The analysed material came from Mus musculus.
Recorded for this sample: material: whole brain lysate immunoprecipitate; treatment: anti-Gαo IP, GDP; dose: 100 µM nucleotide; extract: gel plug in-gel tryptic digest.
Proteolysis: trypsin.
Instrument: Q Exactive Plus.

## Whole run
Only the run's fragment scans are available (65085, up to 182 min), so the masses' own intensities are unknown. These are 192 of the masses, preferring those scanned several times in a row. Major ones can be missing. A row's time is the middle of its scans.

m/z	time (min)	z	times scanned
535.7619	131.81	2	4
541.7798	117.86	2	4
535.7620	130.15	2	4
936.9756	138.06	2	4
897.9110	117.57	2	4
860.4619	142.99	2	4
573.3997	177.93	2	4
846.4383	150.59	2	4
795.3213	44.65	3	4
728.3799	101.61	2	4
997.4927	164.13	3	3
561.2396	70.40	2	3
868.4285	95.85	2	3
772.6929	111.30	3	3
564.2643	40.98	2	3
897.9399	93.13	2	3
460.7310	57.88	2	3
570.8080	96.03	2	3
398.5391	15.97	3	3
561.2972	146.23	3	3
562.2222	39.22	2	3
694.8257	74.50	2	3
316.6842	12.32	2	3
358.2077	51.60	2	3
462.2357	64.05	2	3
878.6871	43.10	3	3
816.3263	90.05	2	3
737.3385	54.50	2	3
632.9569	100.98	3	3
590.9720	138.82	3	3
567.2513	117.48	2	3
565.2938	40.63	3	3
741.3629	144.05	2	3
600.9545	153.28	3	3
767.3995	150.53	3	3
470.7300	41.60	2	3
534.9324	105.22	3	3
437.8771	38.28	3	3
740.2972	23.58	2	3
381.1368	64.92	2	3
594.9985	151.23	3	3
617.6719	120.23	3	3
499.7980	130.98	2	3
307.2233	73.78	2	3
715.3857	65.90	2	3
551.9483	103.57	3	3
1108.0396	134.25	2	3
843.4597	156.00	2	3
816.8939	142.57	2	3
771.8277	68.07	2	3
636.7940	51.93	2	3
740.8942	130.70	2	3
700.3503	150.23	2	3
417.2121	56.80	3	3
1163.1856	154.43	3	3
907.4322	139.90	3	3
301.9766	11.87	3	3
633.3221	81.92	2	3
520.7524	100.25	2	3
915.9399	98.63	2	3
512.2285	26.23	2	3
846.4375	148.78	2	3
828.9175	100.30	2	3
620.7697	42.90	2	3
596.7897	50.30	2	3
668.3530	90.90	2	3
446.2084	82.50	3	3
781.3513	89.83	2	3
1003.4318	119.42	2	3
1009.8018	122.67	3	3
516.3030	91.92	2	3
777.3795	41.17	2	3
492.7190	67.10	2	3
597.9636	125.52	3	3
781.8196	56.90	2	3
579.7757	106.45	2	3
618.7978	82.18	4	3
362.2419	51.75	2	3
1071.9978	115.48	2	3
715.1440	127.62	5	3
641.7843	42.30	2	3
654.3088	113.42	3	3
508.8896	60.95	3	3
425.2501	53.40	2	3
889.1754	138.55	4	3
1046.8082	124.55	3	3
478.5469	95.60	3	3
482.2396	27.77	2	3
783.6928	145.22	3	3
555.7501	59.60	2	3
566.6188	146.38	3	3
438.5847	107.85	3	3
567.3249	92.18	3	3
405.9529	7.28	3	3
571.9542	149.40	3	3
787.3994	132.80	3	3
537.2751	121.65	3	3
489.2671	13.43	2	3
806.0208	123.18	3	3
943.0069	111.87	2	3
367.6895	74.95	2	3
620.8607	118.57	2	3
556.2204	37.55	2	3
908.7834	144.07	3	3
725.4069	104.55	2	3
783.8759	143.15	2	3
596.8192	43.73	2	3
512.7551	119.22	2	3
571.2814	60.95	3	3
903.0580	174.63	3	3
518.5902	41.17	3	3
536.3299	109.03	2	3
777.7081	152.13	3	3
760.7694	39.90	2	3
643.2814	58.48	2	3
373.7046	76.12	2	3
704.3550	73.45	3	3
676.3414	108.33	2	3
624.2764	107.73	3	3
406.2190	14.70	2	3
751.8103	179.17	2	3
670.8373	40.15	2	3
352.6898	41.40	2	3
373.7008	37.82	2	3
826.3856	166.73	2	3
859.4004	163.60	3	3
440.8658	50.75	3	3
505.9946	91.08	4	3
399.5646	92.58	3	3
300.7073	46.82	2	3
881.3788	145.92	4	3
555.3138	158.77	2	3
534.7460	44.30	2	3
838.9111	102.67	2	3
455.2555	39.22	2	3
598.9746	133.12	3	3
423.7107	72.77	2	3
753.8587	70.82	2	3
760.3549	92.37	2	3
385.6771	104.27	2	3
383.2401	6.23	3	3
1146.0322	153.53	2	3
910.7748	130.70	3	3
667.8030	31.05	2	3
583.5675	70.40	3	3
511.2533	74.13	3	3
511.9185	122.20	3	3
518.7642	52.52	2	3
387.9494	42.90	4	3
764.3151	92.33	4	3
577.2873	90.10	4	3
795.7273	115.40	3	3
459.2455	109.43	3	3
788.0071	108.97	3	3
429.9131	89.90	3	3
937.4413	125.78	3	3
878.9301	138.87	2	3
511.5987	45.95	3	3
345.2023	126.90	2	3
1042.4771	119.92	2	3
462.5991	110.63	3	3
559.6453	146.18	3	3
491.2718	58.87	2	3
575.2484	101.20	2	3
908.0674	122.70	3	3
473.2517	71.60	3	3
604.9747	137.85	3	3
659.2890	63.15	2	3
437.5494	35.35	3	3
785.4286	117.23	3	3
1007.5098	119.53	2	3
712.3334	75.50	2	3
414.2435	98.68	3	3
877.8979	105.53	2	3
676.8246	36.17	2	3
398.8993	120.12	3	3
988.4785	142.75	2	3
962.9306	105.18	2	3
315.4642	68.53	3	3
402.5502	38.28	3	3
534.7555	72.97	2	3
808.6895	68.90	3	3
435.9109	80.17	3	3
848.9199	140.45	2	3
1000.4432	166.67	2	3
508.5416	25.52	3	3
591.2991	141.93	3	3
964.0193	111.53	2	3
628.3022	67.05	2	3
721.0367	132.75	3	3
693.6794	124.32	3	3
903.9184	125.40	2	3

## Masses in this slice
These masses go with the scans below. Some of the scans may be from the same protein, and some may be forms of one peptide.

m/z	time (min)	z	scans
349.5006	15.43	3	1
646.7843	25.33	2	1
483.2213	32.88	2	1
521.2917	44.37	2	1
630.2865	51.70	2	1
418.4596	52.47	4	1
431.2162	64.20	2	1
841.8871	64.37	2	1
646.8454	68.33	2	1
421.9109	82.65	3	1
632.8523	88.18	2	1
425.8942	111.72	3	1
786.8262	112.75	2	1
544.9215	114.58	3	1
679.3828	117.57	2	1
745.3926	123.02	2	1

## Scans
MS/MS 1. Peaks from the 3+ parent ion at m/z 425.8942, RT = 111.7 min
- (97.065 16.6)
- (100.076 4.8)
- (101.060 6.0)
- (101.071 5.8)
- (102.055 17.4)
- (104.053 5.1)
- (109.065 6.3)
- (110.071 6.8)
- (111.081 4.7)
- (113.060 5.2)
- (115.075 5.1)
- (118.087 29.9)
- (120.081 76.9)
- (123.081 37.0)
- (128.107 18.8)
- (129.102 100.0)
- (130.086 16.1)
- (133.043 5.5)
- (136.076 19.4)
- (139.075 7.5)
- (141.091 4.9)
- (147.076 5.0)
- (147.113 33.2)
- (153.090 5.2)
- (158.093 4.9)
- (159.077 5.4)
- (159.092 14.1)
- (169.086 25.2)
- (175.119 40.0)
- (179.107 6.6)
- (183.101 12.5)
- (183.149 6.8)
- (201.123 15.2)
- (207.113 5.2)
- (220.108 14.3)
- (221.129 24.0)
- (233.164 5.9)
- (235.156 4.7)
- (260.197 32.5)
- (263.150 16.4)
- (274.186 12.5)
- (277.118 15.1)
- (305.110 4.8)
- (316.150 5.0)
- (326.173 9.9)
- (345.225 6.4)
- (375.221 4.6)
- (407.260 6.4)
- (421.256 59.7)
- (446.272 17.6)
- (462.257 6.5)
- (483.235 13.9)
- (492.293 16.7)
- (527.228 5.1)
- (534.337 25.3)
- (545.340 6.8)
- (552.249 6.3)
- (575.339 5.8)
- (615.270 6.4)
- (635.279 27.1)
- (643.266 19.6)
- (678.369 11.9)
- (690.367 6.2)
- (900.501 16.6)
Peptide: [Delta:H(2)C(2)]-VHYGC[Carbamidomethyl]VIFVR (prob. 85%); something else (prob. 15%)
Source protein: Vesicular glutamate transporter 1 (Slc17a7, Q3TXX4) (or a close relative)
Fragment ions: 110.071: imm. H, 120.081: imm. F, 133.043: imm. C(cam), 136.076: imm. Y, 158.093: y1-NH3+, 175.119: y1+, 235.156: a2+, 263.150: b2+, 274.186: y2+, 421.256: y3+, 483.235: b4+, 534.337: y4+, 615.270: a5+, 643.266: b5+

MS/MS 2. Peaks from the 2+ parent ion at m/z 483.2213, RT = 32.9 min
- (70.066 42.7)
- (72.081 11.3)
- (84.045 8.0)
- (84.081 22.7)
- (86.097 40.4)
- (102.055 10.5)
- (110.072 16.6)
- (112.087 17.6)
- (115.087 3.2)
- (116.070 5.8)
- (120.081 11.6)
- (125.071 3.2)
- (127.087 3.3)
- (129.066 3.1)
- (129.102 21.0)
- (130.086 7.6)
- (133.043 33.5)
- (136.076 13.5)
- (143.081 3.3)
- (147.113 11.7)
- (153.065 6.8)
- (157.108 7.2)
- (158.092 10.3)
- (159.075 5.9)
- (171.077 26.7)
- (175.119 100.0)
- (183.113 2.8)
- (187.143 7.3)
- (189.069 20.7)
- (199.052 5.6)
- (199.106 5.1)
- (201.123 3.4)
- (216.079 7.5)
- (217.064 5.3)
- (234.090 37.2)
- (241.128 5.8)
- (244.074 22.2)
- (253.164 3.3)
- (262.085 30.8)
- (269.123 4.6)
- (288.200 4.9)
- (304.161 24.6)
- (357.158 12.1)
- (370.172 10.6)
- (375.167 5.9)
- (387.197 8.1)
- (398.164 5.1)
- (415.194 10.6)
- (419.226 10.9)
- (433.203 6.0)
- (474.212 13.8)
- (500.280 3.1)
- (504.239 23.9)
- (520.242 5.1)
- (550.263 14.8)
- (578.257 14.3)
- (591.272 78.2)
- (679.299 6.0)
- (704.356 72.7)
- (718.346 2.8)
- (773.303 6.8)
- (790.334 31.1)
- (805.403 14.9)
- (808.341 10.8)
Peptide: M[Oxidation]NLAEESR (prob. 95%)
Source protein: Uncharacterized protein (4930466F19Rik, Q9D5C1)
Fragment ions: 84.045: imm. E-H2O, 86.097: imm. L/I, 102.055: imm. E, 112.087: imm. R-NH3, 157.108: y1-H2O+, 158.092: y1-NH3+, 175.119: y1+, 234.090: a2+, 244.074: b2-H2O+, 262.085: b2+, 357.158: b3-H2O+, 375.167: b3+, 474.212: p-H2O++, 591.272: y5+, 704.356: y6+

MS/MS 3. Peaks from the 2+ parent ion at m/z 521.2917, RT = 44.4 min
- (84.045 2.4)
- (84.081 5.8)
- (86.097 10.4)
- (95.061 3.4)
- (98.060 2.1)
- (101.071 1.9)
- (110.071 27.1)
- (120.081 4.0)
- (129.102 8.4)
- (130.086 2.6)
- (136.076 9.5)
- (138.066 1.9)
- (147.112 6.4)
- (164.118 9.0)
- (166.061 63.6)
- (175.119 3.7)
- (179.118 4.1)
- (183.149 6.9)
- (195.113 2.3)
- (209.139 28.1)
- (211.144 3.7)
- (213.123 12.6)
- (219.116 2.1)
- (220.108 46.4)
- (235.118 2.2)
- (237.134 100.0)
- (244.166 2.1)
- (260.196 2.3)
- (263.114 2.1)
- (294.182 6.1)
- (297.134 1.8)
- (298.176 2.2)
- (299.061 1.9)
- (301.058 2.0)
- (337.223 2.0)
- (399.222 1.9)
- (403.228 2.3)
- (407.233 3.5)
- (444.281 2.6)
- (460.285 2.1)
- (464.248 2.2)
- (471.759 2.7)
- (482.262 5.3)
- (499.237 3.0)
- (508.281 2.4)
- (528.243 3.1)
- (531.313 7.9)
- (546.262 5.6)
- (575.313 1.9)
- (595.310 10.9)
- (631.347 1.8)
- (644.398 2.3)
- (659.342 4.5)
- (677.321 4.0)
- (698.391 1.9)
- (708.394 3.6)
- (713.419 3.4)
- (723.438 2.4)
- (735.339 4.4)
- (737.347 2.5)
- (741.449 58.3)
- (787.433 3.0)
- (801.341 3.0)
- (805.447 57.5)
Peptide: VHPISTM[Oxidation]IK (prob. 99%)
Source protein: L-lactate dehydrogenase A chain (Ldha, P06151)
Fragment ions: 84.081: imm. K-NH3, 86.097: imm. L/I, 110.071: imm. H, 129.102: y1-H2O+, 130.086: y1-NH3+, 147.112: y1+, 183.149: internal-PI-CO, 209.139: a2+, 211.144: internal-PI, 235.118: internal-HP, 237.134: b2+, 260.196: y2+, 298.176: internal-PIS, 399.222: internal-PIST, 403.228: y7++, 407.233: y3+, 444.281: y4-CH4SO+, 471.759: y8++, 508.281: y4+, 531.313: y5-CH4SO+, 546.262: internal-PISTM[Oxidation], 595.310: y5+, 644.398: y6-CH4SO+, 659.342: internal-PISTM[Oxidation]I, 708.394: y6+, 741.449: y7-CH4SO+, 787.433: y7-H2O+, 805.447: y7+

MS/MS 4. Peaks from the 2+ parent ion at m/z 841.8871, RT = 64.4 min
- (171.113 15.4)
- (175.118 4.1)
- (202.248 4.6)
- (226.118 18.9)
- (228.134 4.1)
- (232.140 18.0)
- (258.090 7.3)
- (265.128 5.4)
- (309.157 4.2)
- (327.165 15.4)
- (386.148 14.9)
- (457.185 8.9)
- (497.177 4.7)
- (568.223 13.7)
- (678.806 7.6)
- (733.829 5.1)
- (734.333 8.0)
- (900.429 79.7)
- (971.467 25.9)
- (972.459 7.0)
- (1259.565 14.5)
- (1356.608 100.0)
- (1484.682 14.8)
Peptide: TPQPC[Carbamidomethyl]QAPQQWEGR (prob. 99%)
Source protein: Mammalian ependymin-related protein 1 (Epdr1, Q99M71)
Fragment ions: 171.113: a2+, 175.118: y1+, 226.118: internal-PQ, 232.140: y2+, 258.090: internal-PC[Carbamidomethyl], 309.157: b3-H2O+, 327.165: b3+, 386.148: internal-QPC[Carbamidomethyl], 457.185: internal-PC[Carbamidomethyl]QA, 678.806: y11++, 733.829: y12-H2O++, 734.333: y12-H2O++ isotope, 900.429: y7+, 971.467: y8+, 1259.565: y10+, 1356.608: y11+

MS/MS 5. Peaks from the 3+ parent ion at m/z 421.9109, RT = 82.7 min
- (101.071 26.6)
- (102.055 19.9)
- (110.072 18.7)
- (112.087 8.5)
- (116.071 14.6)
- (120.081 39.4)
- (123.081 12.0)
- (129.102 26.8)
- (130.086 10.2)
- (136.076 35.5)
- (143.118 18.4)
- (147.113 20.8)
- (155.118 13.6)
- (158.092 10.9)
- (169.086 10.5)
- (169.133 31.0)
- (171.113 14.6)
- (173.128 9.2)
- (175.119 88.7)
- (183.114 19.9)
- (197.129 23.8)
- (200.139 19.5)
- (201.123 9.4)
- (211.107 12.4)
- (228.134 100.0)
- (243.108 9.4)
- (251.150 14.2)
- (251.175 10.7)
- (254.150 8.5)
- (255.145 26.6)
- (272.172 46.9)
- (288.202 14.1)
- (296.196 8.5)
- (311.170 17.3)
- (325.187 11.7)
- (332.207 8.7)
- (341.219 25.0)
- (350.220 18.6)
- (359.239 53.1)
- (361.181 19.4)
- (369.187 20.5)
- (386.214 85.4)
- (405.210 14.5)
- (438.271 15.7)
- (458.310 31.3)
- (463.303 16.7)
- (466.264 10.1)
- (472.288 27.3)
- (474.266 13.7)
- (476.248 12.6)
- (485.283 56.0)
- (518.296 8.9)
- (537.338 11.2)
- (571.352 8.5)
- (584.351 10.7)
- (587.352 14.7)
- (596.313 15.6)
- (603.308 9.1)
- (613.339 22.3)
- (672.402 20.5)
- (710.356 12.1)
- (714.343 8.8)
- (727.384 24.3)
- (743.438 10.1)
Peptide: LNIPVNQVNPR (prob. 99%)
Source protein: Sodium/potassium-transporting ATPase subunit alpha-1 (Atp1a1, Q8VDN2)
Fragment ions: 101.071: imm. Q, 112.087: imm. R-NH3, 158.092: y1-NH3+, 169.133: internal-PV-CO, 175.119: y1+, 197.129: internal-PV, 200.139: a2+, 211.107: b2-NH3+, 228.134: b2+, 243.108: internal-NQ, 255.145: y2-NH3+, 272.172: y2+, 311.170: internal-PVN, 325.187: internal-NIP, 341.219: b3+, 369.187: y3-NH3+, 386.214: y3+, 438.271: b4+, 485.283: y4+, 537.338: b5+, 596.313: y5-NH3+, 613.339: y5+, 710.356: y6-NH3+, 727.384: y6+

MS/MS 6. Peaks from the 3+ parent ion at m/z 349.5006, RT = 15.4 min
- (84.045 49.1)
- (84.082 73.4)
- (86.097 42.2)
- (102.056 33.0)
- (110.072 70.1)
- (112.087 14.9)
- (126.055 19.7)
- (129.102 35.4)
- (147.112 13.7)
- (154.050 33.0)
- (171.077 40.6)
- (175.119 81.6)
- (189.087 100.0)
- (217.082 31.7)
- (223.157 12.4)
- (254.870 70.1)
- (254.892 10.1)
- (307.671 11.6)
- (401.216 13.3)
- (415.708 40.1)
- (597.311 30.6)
Peptide: SESEGRPER (prob. 99%)
Source protein: Rho guanine nucleotide exchange factor TIAM1 (Tiam1, Q60610)
Fragment ions: 84.045: imm. E-H2O, 102.056: imm. E, 112.087: imm. R-NH3, 175.119: y1+, 189.087: a2+, 217.082: b2+, 307.671: y5++, 401.216: y3+, 415.708: y7++, 597.311: y5-NH3+

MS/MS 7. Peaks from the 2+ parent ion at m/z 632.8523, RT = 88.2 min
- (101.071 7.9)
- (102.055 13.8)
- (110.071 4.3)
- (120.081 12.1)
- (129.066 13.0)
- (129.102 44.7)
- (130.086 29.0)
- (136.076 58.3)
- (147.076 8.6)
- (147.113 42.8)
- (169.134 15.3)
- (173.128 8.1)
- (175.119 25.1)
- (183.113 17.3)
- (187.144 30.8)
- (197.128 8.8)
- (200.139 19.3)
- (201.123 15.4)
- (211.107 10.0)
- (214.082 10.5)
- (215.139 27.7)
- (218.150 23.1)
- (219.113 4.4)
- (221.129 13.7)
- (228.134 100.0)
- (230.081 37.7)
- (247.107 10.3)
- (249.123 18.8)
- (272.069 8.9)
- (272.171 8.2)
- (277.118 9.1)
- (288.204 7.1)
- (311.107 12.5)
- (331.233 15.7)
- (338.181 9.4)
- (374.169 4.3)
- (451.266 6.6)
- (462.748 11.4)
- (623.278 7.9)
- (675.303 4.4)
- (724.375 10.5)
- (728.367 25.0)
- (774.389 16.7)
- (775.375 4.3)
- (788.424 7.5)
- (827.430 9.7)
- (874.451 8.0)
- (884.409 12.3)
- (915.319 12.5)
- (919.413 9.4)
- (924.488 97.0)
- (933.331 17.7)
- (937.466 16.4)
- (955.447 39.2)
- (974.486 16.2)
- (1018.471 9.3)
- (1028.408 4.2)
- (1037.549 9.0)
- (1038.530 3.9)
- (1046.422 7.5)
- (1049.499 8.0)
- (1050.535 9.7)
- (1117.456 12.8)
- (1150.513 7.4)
Relative to scan 5, this peptide measures about 0.98 Da heavier. Recurring here: that scan's b2+, y1+ and y2+. Moved by the same mass: that scan's y6+ to 728.367.
Peptide: LNIPVN[Deamidated]QVNPR (prob. 50%); LNIPVNQ[Deamidated]VNPR (prob. 35%); LNIPVNQVN[Deamidated]PR (prob. 10%)
Source protein: Sodium/potassium-transporting ATPase subunit alpha-1 (Atp1a1, Q8VDN2)
Fragment ions for the leading candidate: 101.071: imm. Q, 175.119: y1+, 200.139: a2+, 211.107: b2-NH3+, 228.134: b2+, 272.171: y2+, 462.748: y8++, 728.367: y6+, 827.430: y7+, 924.488: y8+

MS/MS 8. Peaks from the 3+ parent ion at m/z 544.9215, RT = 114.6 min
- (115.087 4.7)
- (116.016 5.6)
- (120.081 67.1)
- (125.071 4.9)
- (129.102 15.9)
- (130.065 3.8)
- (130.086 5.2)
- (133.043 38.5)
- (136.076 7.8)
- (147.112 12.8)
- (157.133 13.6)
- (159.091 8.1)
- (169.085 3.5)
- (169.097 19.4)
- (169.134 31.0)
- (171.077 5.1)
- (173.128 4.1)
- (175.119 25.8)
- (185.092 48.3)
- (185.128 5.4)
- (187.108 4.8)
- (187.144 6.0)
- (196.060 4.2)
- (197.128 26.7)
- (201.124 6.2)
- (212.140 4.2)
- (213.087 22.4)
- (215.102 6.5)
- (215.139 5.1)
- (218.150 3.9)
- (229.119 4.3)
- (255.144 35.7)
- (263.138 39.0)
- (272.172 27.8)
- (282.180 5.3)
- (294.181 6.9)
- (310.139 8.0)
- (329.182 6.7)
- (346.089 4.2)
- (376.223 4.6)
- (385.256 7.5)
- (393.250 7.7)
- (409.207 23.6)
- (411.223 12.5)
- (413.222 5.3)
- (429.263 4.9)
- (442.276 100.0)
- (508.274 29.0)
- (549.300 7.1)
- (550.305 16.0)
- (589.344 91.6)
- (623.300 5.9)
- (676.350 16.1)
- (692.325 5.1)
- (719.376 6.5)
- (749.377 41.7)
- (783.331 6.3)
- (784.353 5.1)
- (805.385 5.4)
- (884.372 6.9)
Peptide: DPPVVDC[Carbamidomethyl]TC[Carbamidomethyl]FGLPR (prob. 99%)
Source protein: Vesicular glutamate transporter 1 (Slc17a7, Q3TXX4)
Fragment ions: 120.081: imm. F, 133.043: imm. C(cam), 169.134: internal-PV-CO, 175.119: y1+, 185.092: a2+, 187.108: internal-VD-CO, 197.128: internal-PV, 213.087: b2+, 215.102: internal-VD, 255.144: y2-NH3+, 272.172: y2+, 294.181: internal-PPV, 310.139: b3+, 385.256: y3+, 393.250: internal-PPVV, 409.207: b4+, 411.223: internal-PVVD, 442.276: y4+, 508.274: b5+, 589.344: y5+, 623.300: b6+, 749.377: y6+, 783.331: b7+, 884.372: b8+

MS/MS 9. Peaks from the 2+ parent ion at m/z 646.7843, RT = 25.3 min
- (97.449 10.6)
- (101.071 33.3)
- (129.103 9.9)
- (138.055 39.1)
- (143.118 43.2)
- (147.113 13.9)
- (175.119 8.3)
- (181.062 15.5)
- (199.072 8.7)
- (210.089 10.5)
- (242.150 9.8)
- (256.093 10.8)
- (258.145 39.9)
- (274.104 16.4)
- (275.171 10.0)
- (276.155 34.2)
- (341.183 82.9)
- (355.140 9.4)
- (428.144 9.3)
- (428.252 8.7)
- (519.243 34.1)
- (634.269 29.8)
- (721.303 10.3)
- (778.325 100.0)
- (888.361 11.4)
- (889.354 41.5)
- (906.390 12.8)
Peptide: ESGIQGSN[Deamidated]GADEK (prob. 99%)
Source protein: Zinc transporter ZIP12 (Slc39a12, Q5FWH7)
Fragment ions: 101.071: imm. Q, 129.103: y1-H2O+, 147.113: y1+, 199.072: b2-H2O+, 242.150: internal-IQ, 256.093: b3-H2O+, 258.145: y2-H2O+, 274.104: b3+, 276.155: y2+, 519.243: y5+, 634.269: y6+, 721.303: y7+, 778.325: y8+, 889.354: y9-NH3+, 906.390: y9+

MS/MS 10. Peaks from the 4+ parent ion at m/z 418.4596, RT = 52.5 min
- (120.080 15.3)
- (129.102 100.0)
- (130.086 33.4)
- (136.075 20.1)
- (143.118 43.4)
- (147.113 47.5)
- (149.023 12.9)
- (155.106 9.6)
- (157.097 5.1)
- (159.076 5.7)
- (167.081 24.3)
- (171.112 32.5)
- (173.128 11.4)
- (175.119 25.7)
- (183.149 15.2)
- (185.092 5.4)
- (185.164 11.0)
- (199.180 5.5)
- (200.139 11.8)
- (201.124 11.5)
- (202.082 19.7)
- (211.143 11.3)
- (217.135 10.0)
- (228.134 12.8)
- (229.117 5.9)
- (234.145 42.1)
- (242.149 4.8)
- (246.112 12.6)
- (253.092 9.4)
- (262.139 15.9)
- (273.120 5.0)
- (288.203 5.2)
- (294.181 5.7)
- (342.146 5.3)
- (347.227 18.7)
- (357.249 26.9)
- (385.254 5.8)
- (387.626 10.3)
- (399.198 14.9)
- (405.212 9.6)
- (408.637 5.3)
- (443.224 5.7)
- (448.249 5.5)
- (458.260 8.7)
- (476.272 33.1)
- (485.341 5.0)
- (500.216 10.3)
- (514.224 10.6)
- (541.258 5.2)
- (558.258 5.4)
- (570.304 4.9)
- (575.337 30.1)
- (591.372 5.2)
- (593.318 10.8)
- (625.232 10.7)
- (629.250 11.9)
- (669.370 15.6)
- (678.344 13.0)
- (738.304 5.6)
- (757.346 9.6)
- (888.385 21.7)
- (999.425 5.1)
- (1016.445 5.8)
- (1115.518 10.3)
Peptide: VAASNIVQMKDDHDK (prob. 99%)
Source protein: Proteasome subunit beta type-2 (Psmb2, Q9R1P3)
Fragment ions: 129.102: y1-H2O+, 130.086: y1-NH3+, 143.118: a2+, 147.113: y1+, 171.112: b2+, 242.149: b3+, 262.139: y2+, 273.120: internal-ASN, 399.198: y3+, 443.224: b5+, 500.216: y8-NH3++, 514.224: y4+, 558.258: y9++, 629.250: y5+, 757.346: y6+, 888.385: y7+, 999.425: y8-NH3+, 1016.445: y8+, 1115.518: y9+

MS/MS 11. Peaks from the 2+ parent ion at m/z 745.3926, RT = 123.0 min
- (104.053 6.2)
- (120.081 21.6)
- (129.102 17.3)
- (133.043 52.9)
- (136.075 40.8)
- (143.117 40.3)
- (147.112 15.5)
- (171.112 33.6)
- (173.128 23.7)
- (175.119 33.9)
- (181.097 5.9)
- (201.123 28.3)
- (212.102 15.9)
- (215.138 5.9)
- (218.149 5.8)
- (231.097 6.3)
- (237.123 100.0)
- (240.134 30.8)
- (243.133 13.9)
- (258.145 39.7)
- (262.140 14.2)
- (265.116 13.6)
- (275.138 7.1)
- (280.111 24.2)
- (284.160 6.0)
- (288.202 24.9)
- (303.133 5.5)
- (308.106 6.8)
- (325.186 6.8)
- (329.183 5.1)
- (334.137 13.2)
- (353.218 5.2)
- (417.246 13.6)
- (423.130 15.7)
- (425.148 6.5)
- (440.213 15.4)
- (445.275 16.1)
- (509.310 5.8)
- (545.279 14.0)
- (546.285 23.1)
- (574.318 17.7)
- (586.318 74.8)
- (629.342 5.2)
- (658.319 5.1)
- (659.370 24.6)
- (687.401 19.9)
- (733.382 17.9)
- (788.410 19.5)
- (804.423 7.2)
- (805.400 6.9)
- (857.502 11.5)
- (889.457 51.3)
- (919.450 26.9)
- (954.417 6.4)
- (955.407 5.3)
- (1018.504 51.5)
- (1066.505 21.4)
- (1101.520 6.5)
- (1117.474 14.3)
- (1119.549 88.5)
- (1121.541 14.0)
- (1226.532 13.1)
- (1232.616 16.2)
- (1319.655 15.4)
Peptide: GLSLTETELEELR (prob. 99%)
Source protein: Coiled-coil domain-containing protein 136 (Ccdc136, Q3TVA9)
Fragment ions: 143.117: a2+, 171.112: b2+, 175.119: y1+, 240.134: b3-H2O+, 258.145: b3+, 288.202: y2+, 353.218: b4-H2O+, 417.246: y3+, 546.285: y4+, 659.370: y5+, 788.410: y6+, 889.457: y7+, 1018.504: y8+, 1119.549: y9+, 1232.616: y10+, 1319.655: y11+

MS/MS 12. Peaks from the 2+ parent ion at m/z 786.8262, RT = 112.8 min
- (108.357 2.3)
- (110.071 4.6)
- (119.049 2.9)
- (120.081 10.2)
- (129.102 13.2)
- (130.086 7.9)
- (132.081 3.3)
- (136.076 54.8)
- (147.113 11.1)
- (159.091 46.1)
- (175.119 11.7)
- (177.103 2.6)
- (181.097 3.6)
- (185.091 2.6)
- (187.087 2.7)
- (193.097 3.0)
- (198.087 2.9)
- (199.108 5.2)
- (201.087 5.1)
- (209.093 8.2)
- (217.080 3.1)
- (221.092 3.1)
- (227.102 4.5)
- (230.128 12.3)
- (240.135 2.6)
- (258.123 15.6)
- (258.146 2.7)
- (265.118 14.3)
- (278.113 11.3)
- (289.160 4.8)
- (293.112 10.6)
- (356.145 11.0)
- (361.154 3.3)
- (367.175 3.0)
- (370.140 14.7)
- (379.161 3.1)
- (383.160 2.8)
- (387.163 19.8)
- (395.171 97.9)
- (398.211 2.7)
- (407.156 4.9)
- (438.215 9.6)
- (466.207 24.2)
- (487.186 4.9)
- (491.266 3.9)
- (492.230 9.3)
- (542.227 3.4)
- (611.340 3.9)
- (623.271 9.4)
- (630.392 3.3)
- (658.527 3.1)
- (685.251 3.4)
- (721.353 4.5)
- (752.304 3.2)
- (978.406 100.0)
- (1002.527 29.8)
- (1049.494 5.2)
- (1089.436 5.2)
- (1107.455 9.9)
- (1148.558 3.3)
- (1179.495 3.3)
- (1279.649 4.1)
Peptide: [Gln->pyro-Glu]-QPWAEPEEMSEEK (prob. 99%)
Source protein: Vesicular glutamate transporter 1 (Slc17a7, Q3TXX4)
Fragment ions: 129.102: y1-H2O+, 130.086: y1-NH3+, 147.113: y1+, 159.091: imm. W, 181.097: a2+, 199.108: internal-EP-CO, 201.087: internal-AE, 209.093: b2+, 217.080: internal-SE, 227.102: internal-EP, 230.128: internal-WA-CO, 258.123: internal-WA, 258.146: y2-H2O+, 356.145: internal-EPE, 367.175: a3+, 395.171: b3+, 438.215: a4+, 466.207: b4+, 487.186: internal-PEEM, 492.230: y4+, 623.271: y5+, 752.304: y6+, 978.406: y8+, 1089.436: y9-H2O+, 1107.455: y9+

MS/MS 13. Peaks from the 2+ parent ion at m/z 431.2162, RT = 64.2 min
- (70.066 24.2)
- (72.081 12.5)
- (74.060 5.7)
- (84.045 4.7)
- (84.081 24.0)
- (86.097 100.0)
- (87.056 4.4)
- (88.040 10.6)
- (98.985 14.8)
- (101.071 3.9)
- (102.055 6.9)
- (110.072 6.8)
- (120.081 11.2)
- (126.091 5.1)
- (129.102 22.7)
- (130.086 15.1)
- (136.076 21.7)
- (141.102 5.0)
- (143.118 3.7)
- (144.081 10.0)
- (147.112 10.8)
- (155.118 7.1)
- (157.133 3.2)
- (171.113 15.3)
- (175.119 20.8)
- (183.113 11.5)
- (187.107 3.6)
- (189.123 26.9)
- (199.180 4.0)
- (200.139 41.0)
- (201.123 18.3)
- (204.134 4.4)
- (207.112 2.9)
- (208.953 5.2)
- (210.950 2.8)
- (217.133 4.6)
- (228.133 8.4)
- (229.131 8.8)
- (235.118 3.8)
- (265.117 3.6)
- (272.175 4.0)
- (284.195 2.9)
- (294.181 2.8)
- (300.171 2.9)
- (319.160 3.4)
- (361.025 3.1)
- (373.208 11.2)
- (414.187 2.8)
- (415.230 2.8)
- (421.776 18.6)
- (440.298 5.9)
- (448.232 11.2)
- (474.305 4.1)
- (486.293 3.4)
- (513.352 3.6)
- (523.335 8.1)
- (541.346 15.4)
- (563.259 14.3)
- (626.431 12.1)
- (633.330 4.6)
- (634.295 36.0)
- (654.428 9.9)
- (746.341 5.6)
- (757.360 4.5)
Peptide: NLADC[Carbamidomethyl]LR (prob. 45%); something else (prob. 55%)
Source protein: Proteasome subunit beta type-2 (Psmb2, Q9R1P3), if the peptide is right
Fragment ions: 86.097: imm. L/I, 87.056: a1+, 88.040: imm. D, 175.119: y1+, 200.139: a2+, 228.133: b2+, 448.232: y3+, 563.259: y4+, 634.295: y5+

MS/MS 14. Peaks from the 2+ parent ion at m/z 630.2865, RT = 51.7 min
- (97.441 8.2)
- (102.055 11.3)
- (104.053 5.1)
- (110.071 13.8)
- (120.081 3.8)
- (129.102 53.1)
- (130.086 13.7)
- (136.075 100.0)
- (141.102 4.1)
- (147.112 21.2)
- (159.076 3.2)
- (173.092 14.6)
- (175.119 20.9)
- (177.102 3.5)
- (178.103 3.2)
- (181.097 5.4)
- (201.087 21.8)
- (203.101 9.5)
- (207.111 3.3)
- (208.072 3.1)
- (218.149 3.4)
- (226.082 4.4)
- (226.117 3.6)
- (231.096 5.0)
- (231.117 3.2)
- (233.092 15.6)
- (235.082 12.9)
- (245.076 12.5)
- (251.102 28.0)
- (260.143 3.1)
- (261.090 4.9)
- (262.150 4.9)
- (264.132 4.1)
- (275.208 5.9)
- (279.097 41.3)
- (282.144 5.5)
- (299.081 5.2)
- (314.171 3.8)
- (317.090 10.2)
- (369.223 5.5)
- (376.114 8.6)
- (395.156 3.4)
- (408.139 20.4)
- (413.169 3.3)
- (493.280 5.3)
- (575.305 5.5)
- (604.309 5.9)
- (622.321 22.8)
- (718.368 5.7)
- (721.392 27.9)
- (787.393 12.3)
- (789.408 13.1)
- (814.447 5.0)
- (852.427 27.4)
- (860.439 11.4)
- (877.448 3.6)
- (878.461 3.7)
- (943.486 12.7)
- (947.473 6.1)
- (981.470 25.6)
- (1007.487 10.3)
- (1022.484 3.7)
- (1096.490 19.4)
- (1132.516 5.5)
Peptide: YDEMVESMKK (prob. 99%)
Source protein: 14-3-3 protein epsilon (Ywhae, P62259)
Fragment ions: 102.055: imm. E, 104.053: imm. M, 129.102: y1-H2O+, 130.086: y1-NH3+, 136.075: imm. Y, 147.112: y1+, 231.117: internal-MV, 245.076: internal-DE, 251.102: a2+, 260.143: internal-MK, 261.090: b2-H2O+, 275.208: y2+, 279.097: b2+, 376.114: internal-DEM, 408.139: b3+, 493.280: y4+, 604.309: y5-H2O+, 622.321: y5+, 721.392: y6+, 852.427: y7+, 981.470: y8+, 1096.490: y9+

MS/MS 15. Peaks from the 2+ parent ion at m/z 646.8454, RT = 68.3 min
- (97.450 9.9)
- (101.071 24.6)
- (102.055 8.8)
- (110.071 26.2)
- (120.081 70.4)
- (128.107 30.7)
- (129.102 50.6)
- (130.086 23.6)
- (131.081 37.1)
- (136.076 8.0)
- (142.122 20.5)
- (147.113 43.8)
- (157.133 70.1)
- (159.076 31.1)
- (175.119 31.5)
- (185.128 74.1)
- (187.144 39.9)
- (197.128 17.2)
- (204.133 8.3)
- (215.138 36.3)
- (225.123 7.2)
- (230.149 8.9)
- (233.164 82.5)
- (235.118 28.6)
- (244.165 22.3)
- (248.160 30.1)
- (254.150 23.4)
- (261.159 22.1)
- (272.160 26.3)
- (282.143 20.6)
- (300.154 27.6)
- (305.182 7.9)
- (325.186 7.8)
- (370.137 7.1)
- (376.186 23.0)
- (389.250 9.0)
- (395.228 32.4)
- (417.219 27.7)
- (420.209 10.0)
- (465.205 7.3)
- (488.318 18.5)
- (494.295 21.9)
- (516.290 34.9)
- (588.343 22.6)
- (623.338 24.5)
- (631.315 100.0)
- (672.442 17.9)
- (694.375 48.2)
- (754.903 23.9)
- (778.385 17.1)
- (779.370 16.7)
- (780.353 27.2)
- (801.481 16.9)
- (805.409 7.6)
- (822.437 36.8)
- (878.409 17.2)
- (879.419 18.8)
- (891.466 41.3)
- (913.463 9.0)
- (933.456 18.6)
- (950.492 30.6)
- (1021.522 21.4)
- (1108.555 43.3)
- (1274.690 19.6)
Peptide: LASAQQAEVFTK (prob. 99%)
Source protein: Coiled-coil domain-containing protein 136 (Ccdc136, Q3TVA9)
Fragment ions: 101.071: imm. Q, 102.055: imm. E, 120.081: imm. F, 129.102: y1-H2O+, 130.086: y1-NH3+, 147.113: y1+, 157.133: a2+, 185.128: b2+, 230.149: y2-H2O+, 244.165: a3+, 248.160: y2+, 254.150: b3-H2O+, 272.160: b3+, 282.143: internal-AEV-H2O, 300.154: internal-AEV, 325.186: b4-H2O+, 376.186: internal-EVF, 395.228: y3+, 494.295: y4+, 623.338: y5+, 694.375: y6+, 805.409: y7-NH3+, 822.437: y7+, 950.492: y8+, 1021.522: y9+, 1108.555: y10+
Likely also present: LTSEPHTEDKEALVTIR/3 at m/z 647.01, with 175.119: y1+, 215.138: b2+, 389.250: y3+, 488.318: y4+, 672.442: y6+, 801.481: y7+, 1274.690: y11+

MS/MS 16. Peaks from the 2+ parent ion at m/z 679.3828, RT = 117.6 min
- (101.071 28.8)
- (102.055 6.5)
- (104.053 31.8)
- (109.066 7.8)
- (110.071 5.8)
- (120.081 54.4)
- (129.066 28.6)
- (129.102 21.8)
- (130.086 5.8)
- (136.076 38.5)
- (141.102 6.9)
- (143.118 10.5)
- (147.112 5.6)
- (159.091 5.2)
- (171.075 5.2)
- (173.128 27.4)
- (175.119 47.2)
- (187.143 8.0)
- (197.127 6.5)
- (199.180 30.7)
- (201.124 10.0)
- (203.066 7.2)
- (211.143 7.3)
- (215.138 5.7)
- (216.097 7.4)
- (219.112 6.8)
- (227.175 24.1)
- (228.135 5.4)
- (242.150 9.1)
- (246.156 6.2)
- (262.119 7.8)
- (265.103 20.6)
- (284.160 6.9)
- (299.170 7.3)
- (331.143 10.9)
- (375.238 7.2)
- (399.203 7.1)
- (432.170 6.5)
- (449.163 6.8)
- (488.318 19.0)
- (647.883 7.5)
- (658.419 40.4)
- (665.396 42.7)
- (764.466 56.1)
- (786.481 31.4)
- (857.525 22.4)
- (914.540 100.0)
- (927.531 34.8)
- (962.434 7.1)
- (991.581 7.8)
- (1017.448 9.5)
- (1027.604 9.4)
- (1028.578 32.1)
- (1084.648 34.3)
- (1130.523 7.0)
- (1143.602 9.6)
Peptide: AAMGLGAQGLILSR (prob. 99%)
Source protein: 2-hydroxyacyl-CoA lyase 2 (Ilvbl, Q8BU33)
Fragment ions: 101.071: imm. Q, 104.053: imm. M, 175.119: y1+, 228.135: internal-GLG, 242.150: internal-LGA, 299.170: internal-QGL, 331.143: b4+, 375.238: y3+, 488.318: y4+, 658.419: y6+, 786.481: y7+, 857.525: y8+, 914.540: y9+, 1084.648: y11+
Likely also present: GASDTYVTYLIR/2 at m/z 679.85, with 129.066: b2+, 216.097: b3+, 432.170: b5+, 665.396: y5+, 764.466: y6+, 927.531: y7+, 1028.578: y8+, 1143.602: y9+

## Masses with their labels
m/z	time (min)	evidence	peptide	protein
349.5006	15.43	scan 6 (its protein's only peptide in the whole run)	SESEGRPER	Tiam1 (rests on one peptide)
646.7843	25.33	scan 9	ESGIQGSN[Deamidated]GADEK	Slc39a12
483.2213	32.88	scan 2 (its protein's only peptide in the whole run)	M[Oxidation]NLAEESR	Uncharacterized protein (Q9D5C1) (rests on one peptide)
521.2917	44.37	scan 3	VHPISTM[Oxidation]IK	Ldha
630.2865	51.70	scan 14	YDEMVESMKK	Ywhae
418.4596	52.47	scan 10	VAASNIVQMKDDHDK	Psmb2
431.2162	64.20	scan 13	NLADC[Carbamidomethyl]LR (only a guess)	Psmb2, if the peptide is right
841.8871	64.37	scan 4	TPQPC[Carbamidomethyl]QAPQQWEGR	Epdr1
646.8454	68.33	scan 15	LASAQQAEVFTK	Ccdc136
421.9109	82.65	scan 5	LNIPVNQVNPR	Atp1a1
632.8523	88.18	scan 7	LNIPVN[Deamidated]QVNPR (site uncertain)	Atp1a1
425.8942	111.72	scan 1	[Delta:H(2)C(2)]-VHYGC[Carbamidomethyl]VIFVR	Slc17a7 (or a close relative)
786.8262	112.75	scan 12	[Gln->pyro-Glu]-QPWAEPEEMSEEK	Slc17a7
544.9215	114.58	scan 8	DPPVVDC[Carbamidomethyl]TC[Carbamidomethyl]FGLPR	Slc17a7
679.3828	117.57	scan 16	AAMGLGAQGLILSR	Ilvbl
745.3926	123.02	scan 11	GLSLTETELEELR	Ccdc136

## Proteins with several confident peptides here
- Scans 1, 8 and 12: 3 peptides of Vesicular glutamate transporter 1 (Slc17a7, Q3TXX4). These scans cover residues 48-61, 167-176 and 495-507 of its 560 residues. 1 of the peptides could also come from a close relative.
- Scans 11 and 15: 2 peptides of Coiled-coil domain-containing protein 136 (Ccdc136, Q3TVA9). These scans cover residues 48-60 and 96-107 of its 1136 residues.